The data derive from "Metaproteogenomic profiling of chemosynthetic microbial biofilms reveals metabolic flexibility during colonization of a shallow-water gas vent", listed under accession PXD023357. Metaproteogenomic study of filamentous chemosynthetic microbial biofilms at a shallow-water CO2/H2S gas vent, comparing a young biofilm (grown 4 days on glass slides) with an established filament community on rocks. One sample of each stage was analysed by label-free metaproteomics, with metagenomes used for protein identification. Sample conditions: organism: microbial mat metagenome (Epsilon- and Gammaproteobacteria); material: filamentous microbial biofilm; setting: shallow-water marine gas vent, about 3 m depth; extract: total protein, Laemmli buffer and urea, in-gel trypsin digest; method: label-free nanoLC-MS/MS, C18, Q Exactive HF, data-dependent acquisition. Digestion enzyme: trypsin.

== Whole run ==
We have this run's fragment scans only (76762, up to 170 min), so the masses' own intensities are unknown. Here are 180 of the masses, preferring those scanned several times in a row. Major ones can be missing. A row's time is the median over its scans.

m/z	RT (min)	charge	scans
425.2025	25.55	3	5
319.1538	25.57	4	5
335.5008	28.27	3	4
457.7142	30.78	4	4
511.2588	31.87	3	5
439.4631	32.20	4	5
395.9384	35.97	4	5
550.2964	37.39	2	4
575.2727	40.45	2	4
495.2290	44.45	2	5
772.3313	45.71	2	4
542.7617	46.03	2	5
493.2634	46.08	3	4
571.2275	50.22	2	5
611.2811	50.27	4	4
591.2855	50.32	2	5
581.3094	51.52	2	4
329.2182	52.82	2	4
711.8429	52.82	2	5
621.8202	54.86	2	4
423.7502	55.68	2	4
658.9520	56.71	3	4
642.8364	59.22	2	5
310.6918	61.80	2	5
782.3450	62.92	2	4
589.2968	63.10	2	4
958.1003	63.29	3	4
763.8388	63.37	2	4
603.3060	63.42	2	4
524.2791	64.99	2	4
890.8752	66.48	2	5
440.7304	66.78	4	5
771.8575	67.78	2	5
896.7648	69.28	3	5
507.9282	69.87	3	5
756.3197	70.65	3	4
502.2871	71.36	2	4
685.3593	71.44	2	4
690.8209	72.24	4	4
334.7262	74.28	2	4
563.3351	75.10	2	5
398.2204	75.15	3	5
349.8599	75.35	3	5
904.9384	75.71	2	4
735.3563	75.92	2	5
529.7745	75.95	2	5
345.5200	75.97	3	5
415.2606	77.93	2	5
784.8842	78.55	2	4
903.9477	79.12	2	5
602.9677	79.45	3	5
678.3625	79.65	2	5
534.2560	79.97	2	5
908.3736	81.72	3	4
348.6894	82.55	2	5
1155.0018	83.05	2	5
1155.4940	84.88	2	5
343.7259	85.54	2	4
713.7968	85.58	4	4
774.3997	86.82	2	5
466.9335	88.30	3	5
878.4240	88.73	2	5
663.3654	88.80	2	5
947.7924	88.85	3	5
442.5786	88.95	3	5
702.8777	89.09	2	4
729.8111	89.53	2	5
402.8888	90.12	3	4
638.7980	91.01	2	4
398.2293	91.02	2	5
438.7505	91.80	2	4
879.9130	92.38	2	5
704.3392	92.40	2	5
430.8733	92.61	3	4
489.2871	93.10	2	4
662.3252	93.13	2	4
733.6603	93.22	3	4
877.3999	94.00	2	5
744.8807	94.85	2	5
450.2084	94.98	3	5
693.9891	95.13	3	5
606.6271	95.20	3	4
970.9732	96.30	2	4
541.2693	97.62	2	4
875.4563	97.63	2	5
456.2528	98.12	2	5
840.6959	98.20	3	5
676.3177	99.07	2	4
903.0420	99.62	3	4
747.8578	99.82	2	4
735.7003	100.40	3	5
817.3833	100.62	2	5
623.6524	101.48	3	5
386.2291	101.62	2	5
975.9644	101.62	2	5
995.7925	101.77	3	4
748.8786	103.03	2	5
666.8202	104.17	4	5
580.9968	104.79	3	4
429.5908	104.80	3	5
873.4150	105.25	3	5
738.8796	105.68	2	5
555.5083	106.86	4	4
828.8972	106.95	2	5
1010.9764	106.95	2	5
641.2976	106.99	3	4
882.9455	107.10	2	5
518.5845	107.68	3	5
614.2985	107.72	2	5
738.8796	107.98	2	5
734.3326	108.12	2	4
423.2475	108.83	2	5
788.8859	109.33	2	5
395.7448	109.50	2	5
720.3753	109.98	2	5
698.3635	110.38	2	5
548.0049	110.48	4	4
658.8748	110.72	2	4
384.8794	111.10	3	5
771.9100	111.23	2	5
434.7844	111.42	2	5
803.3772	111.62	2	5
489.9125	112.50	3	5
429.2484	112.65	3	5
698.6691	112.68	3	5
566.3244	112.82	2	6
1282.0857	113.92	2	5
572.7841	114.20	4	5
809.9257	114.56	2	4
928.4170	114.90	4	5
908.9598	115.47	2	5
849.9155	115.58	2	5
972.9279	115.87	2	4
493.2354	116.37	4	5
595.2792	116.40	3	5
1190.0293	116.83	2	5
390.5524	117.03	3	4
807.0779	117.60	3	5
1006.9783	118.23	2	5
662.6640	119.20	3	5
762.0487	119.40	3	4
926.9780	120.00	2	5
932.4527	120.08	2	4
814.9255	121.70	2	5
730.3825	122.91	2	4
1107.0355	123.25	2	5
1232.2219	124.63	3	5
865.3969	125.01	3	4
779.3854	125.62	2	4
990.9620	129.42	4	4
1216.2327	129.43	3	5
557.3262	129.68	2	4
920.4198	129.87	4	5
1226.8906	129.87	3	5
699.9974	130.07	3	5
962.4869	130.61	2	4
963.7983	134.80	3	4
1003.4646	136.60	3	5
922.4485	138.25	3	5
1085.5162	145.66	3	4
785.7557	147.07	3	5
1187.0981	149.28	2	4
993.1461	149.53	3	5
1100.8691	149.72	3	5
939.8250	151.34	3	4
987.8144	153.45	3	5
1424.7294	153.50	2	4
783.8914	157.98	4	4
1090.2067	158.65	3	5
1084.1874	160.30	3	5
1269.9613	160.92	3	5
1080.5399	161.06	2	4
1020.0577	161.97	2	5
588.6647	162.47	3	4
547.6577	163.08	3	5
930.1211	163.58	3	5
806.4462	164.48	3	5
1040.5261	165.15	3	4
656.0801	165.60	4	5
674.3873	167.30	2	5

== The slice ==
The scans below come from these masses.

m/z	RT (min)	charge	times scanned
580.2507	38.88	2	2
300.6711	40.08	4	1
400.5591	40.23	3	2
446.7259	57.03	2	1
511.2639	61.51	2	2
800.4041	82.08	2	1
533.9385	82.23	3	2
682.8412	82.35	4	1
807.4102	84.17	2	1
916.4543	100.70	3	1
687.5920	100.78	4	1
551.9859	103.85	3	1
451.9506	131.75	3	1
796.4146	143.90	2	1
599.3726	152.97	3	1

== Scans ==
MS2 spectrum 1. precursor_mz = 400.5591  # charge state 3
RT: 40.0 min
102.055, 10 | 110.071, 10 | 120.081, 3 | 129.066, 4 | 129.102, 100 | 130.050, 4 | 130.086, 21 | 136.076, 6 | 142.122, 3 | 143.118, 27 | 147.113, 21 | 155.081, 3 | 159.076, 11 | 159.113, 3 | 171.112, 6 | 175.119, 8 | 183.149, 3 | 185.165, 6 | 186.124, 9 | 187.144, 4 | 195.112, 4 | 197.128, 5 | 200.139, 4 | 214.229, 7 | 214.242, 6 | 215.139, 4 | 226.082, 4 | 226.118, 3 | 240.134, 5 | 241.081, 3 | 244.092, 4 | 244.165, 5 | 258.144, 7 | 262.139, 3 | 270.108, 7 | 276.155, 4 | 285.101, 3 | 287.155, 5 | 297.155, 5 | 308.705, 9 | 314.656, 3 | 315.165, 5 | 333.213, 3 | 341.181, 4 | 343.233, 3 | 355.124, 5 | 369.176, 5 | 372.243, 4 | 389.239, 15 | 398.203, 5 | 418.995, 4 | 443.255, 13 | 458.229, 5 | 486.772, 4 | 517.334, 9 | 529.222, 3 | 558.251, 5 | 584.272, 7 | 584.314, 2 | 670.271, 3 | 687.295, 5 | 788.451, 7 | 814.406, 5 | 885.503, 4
Candidates:
1. DAKPGDVKLEK: 99%
Peak identities: 147.113 = y1, 276.155 = y2, 389.239 = y3, 517.334 = y4, 308.705 = y5++, 788.451 = y7, 885.503 = y8, 443.255 = y8++, 315.165 = b3, 584.272 = b6, 129.102 = y1-H2O, 130.086 = y1-NH3, 258.144 = y2-H2O, 297.155 = b3-H2O, 226.118 = b5-H2O++, 159.076 = a2, 270.108 = int. PGD, 369.176 = int. PGDV, 398.203 = int. KPGD, 102.055 = imm(E)

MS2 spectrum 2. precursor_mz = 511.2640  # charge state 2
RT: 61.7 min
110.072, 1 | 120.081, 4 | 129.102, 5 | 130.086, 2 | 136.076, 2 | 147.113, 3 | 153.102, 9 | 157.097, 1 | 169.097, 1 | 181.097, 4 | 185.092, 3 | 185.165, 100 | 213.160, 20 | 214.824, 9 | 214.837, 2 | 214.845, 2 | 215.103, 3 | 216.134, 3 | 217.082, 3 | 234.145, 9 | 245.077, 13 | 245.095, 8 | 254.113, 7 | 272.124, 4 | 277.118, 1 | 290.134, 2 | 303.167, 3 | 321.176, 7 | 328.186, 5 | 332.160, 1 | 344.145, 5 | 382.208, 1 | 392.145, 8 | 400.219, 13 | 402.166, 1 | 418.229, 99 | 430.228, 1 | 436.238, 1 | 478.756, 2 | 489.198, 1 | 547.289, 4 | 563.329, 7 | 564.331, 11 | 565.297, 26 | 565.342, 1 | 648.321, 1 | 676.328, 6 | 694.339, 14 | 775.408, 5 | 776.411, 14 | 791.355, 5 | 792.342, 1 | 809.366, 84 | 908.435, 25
Candidates:
1. IVDEFPSSK: 99%
Peak identities: 147.113 = y1, 234.145 = y2, 321.176 = y3, 418.229 = y4, 565.297 = y5, 694.339 = y6, 809.366 = y7, 908.435 = y8, 213.160 = b2, 328.186 = b3, 129.102 = y1-H2O, 130.086 = y1-NH3, 216.134 = y2-H2O, 303.167 = y3-H2O, 400.219 = y4-H2O, 547.289 = y5-H2O, 676.328 = y6-H2O, 791.355 = y7-H2O, 792.342 = y7-NH3, 185.165 = a2, 157.097 = int. PS-CO, 185.092 = int. PS, 215.103 = int. VD, 217.082 = int. DE-CO, 245.077 = int. DE, 254.113 = int. PSS-H2O, 272.124 = int. PSS, 277.118 = int. EF, 332.160 = int. FPS, 344.145 = int. VDE, 392.145 = int. DEF, 489.198 = int. DEFP, 120.081 = imm(F)

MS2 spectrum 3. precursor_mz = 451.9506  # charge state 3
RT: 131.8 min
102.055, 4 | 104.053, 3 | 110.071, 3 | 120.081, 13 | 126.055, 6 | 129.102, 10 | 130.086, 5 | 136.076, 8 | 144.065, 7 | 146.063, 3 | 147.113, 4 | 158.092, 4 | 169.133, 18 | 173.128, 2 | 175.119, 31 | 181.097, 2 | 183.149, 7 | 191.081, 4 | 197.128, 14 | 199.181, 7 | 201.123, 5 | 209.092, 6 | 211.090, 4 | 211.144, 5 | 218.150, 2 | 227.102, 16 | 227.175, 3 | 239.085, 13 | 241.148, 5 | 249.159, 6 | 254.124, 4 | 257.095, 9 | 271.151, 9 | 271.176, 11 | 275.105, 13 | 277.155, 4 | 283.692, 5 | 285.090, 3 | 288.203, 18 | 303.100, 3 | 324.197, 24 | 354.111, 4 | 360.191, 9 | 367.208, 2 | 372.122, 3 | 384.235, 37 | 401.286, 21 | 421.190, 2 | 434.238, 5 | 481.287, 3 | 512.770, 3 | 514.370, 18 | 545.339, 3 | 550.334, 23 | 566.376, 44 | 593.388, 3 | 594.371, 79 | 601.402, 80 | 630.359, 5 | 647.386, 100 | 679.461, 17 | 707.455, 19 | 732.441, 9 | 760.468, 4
Candidates:
1. NRLPILPVYIR: 99%
Peak identities: 175.119 = y1, 288.203 = y2, 550.334 = y4, 647.386 = y5, 324.197 = y5++, 760.468 = y6, 271.151 = b2, 384.235 = b3, 481.287 = b4, 241.148 = b4++, 594.371 = b5, 707.455 = b6, 158.092 = y1-NH3, 271.176 = y2-NH3, 434.238 = y3-NH3, 630.359 = y5-NH3, 254.124 = b2-NH3, 367.208 = b3-NH3, 566.376 = a5, 679.461 = a6, 169.133 = int. PV-CO, 183.149 = int. LP-CO, 197.128 = int. PV, 199.181 = int. IL-CO, 211.144 = int. LP, 227.175 = int. IL, 249.159 = int. YI-CO, 277.155 = int. YI, 360.191 = int. PVY, 136.076 = imm(Y)

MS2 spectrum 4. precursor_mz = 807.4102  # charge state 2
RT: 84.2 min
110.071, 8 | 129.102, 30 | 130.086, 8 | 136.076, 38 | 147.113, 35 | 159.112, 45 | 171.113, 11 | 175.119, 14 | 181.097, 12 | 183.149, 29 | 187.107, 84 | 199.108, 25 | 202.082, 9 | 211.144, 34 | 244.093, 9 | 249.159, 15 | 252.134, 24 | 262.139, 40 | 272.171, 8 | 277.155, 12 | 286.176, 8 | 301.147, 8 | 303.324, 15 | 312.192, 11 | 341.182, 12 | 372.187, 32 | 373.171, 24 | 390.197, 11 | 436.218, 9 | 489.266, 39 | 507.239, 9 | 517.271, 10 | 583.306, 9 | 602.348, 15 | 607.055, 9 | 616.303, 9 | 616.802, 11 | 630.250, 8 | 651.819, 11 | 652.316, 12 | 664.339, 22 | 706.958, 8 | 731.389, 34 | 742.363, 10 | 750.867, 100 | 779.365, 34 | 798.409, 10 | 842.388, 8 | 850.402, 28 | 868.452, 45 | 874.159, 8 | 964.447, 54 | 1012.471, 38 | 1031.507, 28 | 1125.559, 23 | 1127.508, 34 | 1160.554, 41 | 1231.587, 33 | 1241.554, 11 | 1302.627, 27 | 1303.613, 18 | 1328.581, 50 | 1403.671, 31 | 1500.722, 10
Candidates: not identified

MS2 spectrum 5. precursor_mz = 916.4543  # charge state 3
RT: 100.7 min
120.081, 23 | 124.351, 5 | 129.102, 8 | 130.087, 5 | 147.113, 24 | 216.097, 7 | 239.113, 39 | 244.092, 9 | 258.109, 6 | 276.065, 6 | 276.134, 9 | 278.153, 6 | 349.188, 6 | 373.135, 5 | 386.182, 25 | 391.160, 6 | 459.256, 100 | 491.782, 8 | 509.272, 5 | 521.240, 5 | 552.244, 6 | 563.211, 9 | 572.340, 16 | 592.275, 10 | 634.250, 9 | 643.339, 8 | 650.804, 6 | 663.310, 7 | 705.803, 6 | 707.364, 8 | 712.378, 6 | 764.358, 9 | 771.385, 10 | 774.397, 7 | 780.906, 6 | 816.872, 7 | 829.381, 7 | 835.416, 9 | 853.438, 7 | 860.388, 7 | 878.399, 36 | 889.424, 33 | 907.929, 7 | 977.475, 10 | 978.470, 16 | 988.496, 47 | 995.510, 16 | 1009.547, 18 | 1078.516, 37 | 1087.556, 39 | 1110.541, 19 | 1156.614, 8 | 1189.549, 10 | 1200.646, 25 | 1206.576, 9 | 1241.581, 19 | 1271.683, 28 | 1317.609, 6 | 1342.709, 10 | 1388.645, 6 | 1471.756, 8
Candidates:
1. THFKPTPSIFQEQNTINTANEAMK: 99%
Peak identities: 147.113 = y1, 278.153 = y2, 349.188 = y3, 592.275 = y5, 663.310 = y6, 764.358 = y7, 878.399 = y8, 1206.576 = y11, 239.113 = b2, 386.182 = b3, 712.378 = b6, 1009.547 = b9, 1156.614 = b10, 707.364 = b12++, 771.385 = b13++, 129.102 = y1-H2O, 130.087 = y1-NH3, 860.388 = y8-H2O, 1189.549 = y11-NH3, 1317.609 = y12-NH3, 120.081 = imm(F)

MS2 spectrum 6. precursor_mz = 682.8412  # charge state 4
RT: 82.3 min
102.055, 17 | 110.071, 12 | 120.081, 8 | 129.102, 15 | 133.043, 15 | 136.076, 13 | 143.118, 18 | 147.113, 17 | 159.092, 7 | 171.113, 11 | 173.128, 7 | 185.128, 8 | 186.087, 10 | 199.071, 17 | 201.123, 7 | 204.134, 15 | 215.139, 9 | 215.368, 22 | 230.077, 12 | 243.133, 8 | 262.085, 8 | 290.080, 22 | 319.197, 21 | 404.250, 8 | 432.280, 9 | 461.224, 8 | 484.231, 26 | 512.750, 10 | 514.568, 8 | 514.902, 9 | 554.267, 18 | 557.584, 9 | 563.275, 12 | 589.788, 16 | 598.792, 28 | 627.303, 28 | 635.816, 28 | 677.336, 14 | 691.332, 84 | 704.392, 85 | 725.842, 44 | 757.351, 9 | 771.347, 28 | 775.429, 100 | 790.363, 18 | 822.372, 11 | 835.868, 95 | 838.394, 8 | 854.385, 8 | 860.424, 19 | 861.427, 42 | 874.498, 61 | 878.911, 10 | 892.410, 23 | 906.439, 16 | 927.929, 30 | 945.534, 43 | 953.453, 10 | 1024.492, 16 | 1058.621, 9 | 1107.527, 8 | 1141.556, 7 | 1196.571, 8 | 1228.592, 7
Candidates: unknown

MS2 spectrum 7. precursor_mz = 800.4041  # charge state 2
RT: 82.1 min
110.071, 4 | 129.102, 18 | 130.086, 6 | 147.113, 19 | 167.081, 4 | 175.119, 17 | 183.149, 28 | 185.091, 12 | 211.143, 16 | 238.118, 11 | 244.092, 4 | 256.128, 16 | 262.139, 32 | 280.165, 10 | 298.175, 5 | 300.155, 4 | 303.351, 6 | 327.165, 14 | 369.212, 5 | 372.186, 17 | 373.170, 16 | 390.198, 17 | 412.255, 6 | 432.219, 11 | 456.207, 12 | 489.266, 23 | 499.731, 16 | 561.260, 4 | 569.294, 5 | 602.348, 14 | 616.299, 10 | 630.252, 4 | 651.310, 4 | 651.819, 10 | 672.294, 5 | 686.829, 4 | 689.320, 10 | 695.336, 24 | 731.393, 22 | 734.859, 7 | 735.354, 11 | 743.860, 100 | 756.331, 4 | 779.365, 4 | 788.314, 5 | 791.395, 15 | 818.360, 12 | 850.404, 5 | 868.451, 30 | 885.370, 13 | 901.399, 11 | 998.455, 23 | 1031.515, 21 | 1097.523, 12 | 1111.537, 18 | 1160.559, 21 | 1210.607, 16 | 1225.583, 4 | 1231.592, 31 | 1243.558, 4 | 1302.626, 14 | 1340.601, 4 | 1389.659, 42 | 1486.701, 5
Candidates:
1. LPSAAEYHEIVQDK: 99%
Peak identities: 147.113 = y1, 262.139 = y2, 390.198 = y3, 489.266 = y4, 602.348 = y5, 731.393 = y6, 868.451 = y7, 1031.515 = y8, 1160.559 = y9, 1231.592 = y10, 616.299 = y10++, 1302.626 = y11, 651.819 = y11++, 1389.659 = y12, 695.336 = y12++, 1486.701 = y13, 743.860 = y13++, 211.143 = b2, 298.175 = b3, 369.212 = b4, 569.294 = b6, 998.455 = b9, 499.731 = b9++, 1111.537 = b10, 1210.607 = b11, 129.102 = y1-H2O, 130.086 = y1-NH3, 372.186 = y3-H2O, 373.170 = y3-NH3, 734.859 = y13-H2O++, 735.354 = y13-NH3++, 280.165 = b3-H2O, 183.149 = a2, 791.395 = prec-H2O++, 167.081 = int. PS-H2O, 185.091 = int. PS, 238.118 = int. PSA-H2O, 244.092 = int. QD, 256.128 = int. PSA, 327.165 = int. PSAA, 456.207 = int. PSAAE, 110.071 = imm(H)

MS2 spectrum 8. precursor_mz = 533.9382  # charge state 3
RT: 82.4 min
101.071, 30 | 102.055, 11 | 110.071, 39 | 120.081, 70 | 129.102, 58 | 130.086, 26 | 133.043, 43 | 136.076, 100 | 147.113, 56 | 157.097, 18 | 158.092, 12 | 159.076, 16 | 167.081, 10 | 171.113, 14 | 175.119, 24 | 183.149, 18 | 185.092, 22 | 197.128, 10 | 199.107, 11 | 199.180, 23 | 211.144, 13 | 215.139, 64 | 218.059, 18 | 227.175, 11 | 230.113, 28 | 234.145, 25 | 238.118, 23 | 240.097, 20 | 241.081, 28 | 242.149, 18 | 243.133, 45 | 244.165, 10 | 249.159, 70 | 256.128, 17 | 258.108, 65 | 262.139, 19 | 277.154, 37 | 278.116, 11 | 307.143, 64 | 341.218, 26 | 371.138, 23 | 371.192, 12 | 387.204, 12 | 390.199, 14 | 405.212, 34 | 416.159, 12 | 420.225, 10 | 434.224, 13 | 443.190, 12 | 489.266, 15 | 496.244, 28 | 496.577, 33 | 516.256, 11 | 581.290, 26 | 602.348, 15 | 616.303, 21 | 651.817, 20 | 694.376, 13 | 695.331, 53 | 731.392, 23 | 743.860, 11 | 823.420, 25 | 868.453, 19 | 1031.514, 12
Same neutral mass as scan 7, in a different charge state and at about the same time. Shared peaks include scan 7's y5, y6, y7, y8, y10++, y11++, y12++ and y13++.
Candidates:
1. LPSAAEYHEIVQDK: 99%
Peak identities: 147.113 = y1, 262.139 = y2, 390.199 = y3, 489.266 = y4, 602.348 = y5, 731.392 = y6, 868.453 = y7, 1031.514 = y8, 516.256 = y8++, 616.303 = y10++, 651.817 = y11++, 695.331 = y12++, 743.860 = y13++, 496.244 = y13+++, 211.144 = b2, 129.102 = y1-H2O, 130.086 = y1-NH3, 183.149 = a2, 230.113 = int. SAA, 238.118 = int. PSA-H2O, 256.128 = int. PSA, 341.218 = int. IVQ, 101.071 = imm(Q), 102.055 = imm(E), 110.071 = imm(H), 136.076 = imm(Y), 496.577 = y13+++ 13C

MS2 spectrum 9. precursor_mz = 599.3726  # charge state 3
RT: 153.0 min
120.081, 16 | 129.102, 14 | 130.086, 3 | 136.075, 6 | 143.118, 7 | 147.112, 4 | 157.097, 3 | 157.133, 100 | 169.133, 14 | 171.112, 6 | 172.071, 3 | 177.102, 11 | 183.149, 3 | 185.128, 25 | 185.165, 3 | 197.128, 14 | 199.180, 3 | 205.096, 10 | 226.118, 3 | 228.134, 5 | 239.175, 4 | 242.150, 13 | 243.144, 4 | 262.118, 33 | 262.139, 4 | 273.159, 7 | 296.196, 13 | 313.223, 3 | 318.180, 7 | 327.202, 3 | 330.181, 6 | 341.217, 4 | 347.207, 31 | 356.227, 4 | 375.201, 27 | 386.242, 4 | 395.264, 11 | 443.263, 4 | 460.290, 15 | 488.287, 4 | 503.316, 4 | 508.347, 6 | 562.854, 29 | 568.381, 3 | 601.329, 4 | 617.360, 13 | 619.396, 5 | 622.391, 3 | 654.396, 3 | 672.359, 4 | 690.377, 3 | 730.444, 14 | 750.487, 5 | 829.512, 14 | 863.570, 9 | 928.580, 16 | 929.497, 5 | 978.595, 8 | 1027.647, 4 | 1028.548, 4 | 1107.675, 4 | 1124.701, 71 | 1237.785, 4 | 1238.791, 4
Candidates:
1. AIGFGLIPVVVINKIDK: 99%
Peak identities: 147.112 = y1, 262.139 = y2, 503.316 = y4, 617.360 = y5, 730.444 = y6, 829.512 = y7, 928.580 = y8, 1027.647 = y9, 1124.701 = y10, 562.854 = y10++, 1237.785 = y11, 619.396 = y11++, 185.128 = b2, 242.150 = b3, 129.102 = y1-H2O, 130.086 = y1-NH3, 1107.675 = y10-NH3, 654.396 = b7-H2O, 157.133 = a2, 143.118 = int. IG-CO, 169.133 = int. PV-CO, 171.112 = int. IG, 177.102 = int. GF-CO, 197.128 = int. PV, 205.096 = int. GF, 228.134 = int. IN, 243.144 = int. NK, 262.118 = int. GFG, 296.196 = int. PVV, 318.180 = int. IGF, 327.202 = int. VIN, 356.227 = int. INK, 375.201 = int. IGFG, 395.264 = int. PVVV, 508.347 = int. PVVVI, 622.391 = int. PVVVIN, 120.081 = imm(F), 1238.791 = y11 13C

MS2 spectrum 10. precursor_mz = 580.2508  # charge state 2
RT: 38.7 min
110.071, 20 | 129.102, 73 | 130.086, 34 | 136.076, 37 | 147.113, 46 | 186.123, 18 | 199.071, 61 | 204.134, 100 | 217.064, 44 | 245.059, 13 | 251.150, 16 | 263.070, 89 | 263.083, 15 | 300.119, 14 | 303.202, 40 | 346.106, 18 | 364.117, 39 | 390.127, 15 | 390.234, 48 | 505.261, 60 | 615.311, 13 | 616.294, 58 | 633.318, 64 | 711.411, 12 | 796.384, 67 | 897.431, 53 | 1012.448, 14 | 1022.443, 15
Candidates:
1. M[Oxidation]DTYQDSVGK: 99%
Peak identities: 147.113 = y1, 204.134 = y2, 303.202 = y3, 390.234 = y4, 505.261 = y5, 633.318 = y6, 796.384 = y7, 897.431 = y8, 1012.448 = y9, 263.070 = b2, 364.117 = b3, 129.102 = y1-H2O, 130.086 = y1-NH3, 186.123 = y2-H2O, 615.311 = y6-H2O, 616.294 = y6-NH3, 199.071 = b2-CH4SO, 245.059 = b2-H2O, 300.119 = b3-CH4SO, 346.106 = b3-H2O, 136.076 = imm(Y)

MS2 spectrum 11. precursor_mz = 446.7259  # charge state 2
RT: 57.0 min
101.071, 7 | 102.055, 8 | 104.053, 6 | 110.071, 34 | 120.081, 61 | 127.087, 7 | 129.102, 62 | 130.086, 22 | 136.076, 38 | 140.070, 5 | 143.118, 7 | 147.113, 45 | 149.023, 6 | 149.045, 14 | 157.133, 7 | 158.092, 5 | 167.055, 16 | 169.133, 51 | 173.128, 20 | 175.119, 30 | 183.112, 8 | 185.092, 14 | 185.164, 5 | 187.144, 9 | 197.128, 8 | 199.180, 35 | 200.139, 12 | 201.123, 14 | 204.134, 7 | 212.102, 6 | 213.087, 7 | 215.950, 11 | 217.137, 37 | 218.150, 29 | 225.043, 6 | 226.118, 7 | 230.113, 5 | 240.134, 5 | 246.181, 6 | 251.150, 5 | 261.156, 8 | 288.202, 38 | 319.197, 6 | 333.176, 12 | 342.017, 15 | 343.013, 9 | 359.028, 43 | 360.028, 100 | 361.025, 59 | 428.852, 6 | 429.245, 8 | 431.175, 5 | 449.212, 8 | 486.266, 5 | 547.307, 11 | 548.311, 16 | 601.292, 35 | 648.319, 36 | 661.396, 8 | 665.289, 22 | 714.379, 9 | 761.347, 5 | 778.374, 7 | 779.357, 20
Candidates: no reliable match

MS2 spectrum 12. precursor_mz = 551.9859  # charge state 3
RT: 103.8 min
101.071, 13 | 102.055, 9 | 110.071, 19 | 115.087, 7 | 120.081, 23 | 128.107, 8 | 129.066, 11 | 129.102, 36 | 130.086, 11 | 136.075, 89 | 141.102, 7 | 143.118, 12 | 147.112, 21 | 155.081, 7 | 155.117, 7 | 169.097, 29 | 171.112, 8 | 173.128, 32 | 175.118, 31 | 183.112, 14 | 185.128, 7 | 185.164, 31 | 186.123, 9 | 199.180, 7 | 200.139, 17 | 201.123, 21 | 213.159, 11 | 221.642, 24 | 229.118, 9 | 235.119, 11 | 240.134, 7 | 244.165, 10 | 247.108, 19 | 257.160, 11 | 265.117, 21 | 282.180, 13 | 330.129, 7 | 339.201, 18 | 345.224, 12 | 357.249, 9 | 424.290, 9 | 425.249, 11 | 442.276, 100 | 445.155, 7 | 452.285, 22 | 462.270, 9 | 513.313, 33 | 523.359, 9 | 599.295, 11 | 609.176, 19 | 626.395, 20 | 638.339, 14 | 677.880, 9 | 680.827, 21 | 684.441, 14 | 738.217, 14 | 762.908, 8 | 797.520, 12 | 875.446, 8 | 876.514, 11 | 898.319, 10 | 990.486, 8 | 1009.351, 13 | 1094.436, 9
Candidates:
1. VTVN[Deamidated]DVDIIAQKPIK: 90%
Peak identities: 147.112 = y1, 357.249 = y3, 684.441 = y6, 797.520 = y7, 677.880 = y12++, 201.123 = b2, 129.102 = y1-H2O, 130.086 = y1-NH3, 183.112 = b2-H2O, 282.180 = b3-H2O, 173.128 = a2, 101.071 = imm(Q)

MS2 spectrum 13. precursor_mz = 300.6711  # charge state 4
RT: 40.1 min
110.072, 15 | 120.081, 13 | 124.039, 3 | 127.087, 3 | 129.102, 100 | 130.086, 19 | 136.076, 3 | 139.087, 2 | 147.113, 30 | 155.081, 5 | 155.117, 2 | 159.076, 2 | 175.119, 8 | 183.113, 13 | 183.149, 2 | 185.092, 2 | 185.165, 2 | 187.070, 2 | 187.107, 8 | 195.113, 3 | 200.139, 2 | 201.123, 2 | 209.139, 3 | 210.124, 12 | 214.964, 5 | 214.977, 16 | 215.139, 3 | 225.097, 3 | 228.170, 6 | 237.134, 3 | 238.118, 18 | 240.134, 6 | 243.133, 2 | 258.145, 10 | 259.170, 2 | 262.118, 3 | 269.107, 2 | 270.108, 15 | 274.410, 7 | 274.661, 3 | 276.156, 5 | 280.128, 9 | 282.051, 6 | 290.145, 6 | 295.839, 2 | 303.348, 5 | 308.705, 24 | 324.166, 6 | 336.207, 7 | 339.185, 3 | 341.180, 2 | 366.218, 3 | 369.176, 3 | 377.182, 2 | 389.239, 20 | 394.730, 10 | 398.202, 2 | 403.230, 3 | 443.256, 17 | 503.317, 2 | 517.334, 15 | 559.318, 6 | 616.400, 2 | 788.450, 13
The same neutral mass as scan 1, in a different charge state and at about the same time. Recurring here: scan 1's y1, y2, y3, y4, y5++, y7 and y8++.
Candidates:
1. DAKPGDVKLEK: 99%
Peak identities: 147.113 = y1, 276.156 = y2, 389.239 = y3, 517.334 = y4, 259.170 = y4++, 616.400 = y5, 308.705 = y5++, 366.218 = y6++, 788.450 = y7, 394.730 = y7++, 443.256 = y8++, 295.839 = y8+++, 187.070 = b2, 129.102 = y1-H2O, 130.086 = y1-NH3, 258.145 = y2-H2O, 159.076 = a2, 270.108 = int. PGD, 369.176 = int. PGDV, 398.202 = int. KPGD

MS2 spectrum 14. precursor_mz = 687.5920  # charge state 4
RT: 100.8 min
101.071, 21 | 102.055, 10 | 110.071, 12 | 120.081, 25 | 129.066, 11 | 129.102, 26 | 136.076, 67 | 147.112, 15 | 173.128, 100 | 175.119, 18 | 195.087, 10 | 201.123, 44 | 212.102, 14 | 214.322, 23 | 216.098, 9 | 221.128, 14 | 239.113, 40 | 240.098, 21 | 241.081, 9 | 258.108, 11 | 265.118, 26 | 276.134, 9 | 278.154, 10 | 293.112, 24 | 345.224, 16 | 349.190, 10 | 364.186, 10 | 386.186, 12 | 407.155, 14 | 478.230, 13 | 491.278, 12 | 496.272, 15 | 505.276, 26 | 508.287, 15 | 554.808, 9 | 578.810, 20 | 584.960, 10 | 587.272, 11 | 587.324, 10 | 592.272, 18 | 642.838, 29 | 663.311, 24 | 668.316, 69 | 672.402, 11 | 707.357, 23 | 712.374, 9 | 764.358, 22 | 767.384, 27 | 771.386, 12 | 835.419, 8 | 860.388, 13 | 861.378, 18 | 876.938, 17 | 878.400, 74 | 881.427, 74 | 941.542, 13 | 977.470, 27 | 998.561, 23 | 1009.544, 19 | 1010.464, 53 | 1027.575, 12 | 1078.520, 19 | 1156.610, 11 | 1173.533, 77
Same neutral mass as scan 5, at another charge and at about the same time. The peaks in common include scan 5's b13++, y1, y2, y3, y5, y6, y7 and y8.
Candidates:
1. THFKPTPSIFQEQNTINTANEAMK: 99%
Peak identities: 147.112 = y1, 278.154 = y2, 349.190 = y3, 478.230 = y4, 592.272 = y5, 663.311 = y6, 764.358 = y7, 878.400 = y8, 239.113 = b2, 386.186 = b3, 712.374 = b6, 1009.544 = b9, 505.276 = b9++, 1156.610 = b10, 578.810 = b10++, 642.838 = b11++, 707.357 = b12++, 771.386 = b13++, 129.102 = y1-H2O, 860.388 = y8-H2O, 861.378 = y8-NH3, 496.272 = b4-H2O, 101.071 = imm(Q), 102.055 = imm(E), 110.071 = imm(H), 120.081 = imm(F)

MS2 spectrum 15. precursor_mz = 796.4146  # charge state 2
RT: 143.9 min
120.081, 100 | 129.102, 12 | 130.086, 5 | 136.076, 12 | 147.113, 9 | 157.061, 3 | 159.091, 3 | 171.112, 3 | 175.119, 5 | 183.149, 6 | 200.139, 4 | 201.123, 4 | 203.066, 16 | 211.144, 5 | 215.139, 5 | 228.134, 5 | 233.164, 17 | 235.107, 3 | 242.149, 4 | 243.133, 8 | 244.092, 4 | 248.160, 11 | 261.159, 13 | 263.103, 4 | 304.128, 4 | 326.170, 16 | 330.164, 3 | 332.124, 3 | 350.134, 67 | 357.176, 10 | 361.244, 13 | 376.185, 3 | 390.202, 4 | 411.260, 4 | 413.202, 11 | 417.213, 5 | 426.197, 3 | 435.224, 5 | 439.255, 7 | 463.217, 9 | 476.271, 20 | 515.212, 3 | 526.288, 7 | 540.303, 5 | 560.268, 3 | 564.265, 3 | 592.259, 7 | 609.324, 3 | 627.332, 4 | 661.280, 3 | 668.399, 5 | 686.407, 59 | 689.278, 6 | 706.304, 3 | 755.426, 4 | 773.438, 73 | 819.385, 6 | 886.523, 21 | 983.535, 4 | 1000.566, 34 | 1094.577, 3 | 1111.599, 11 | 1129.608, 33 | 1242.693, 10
Candidates:
1. SDFLENLSPIDLTK: 99%
Peak identities: 147.113 = y1, 248.160 = y2, 361.244 = y3, 476.271 = y4, 686.407 = y6, 773.438 = y7, 886.523 = y8, 1000.566 = y9, 1129.608 = y10, 1242.693 = y11, 203.066 = b2, 350.134 = b3, 463.217 = b4, 592.259 = b5, 706.304 = b6, 819.385 = b7, 129.102 = y1-H2O, 130.086 = y1-NH3, 668.399 = y6-H2O, 755.426 = y7-H2O, 983.535 = y9-NH3, 1111.599 = y10-H2O, 332.124 = b3-H2O, 689.278 = b6-NH3, 435.224 = a4, 564.265 = a5, 183.149 = int. PI-CO, 200.139 = int. NL-CO, 201.123 = int. LS, 211.144 = int. PI, 215.139 = int. LT, 228.134 = int. NL, 233.164 = int. FL-CO, 235.107 = int. DF-CO, 243.133 = int. LE, 244.092 = int. EN, 261.159 = int. FL, 263.103 = int. DF, 326.170 = int. PID, 330.164 = int. DLT, 357.176 = int. LEN, 376.185 = int. DFL, 390.202 = int. FLE, 411.260 = int. LSPI, 413.202 = int. SPID, 439.255 = int. PIDL, 540.303 = int. PIDLT, 120.081 = imm(F)

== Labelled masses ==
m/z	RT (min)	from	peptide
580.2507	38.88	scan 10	M[Oxidation]DTYQDSVGK
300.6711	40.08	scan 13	DAKPGDVKLEK
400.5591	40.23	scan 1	DAKPGDVKLEK
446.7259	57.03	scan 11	unknown
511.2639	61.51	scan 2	IVDEFPSSK
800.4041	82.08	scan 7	LPSAAEYHEIVQDK
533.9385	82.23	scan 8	LPSAAEYHEIVQDK
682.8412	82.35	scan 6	unknown
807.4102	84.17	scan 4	unknown
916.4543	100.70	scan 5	THFKPTPSIFQEQNTINTANEAMK
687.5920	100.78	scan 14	THFKPTPSIFQEQNTINTANEAMK
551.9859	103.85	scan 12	VTVN[Deamidated]DVDIIAQKPIK
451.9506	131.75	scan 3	NRLPILPVYIR
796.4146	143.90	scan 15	SDFLENLSPIDLTK
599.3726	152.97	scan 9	AIGFGLIPVVVINKIDK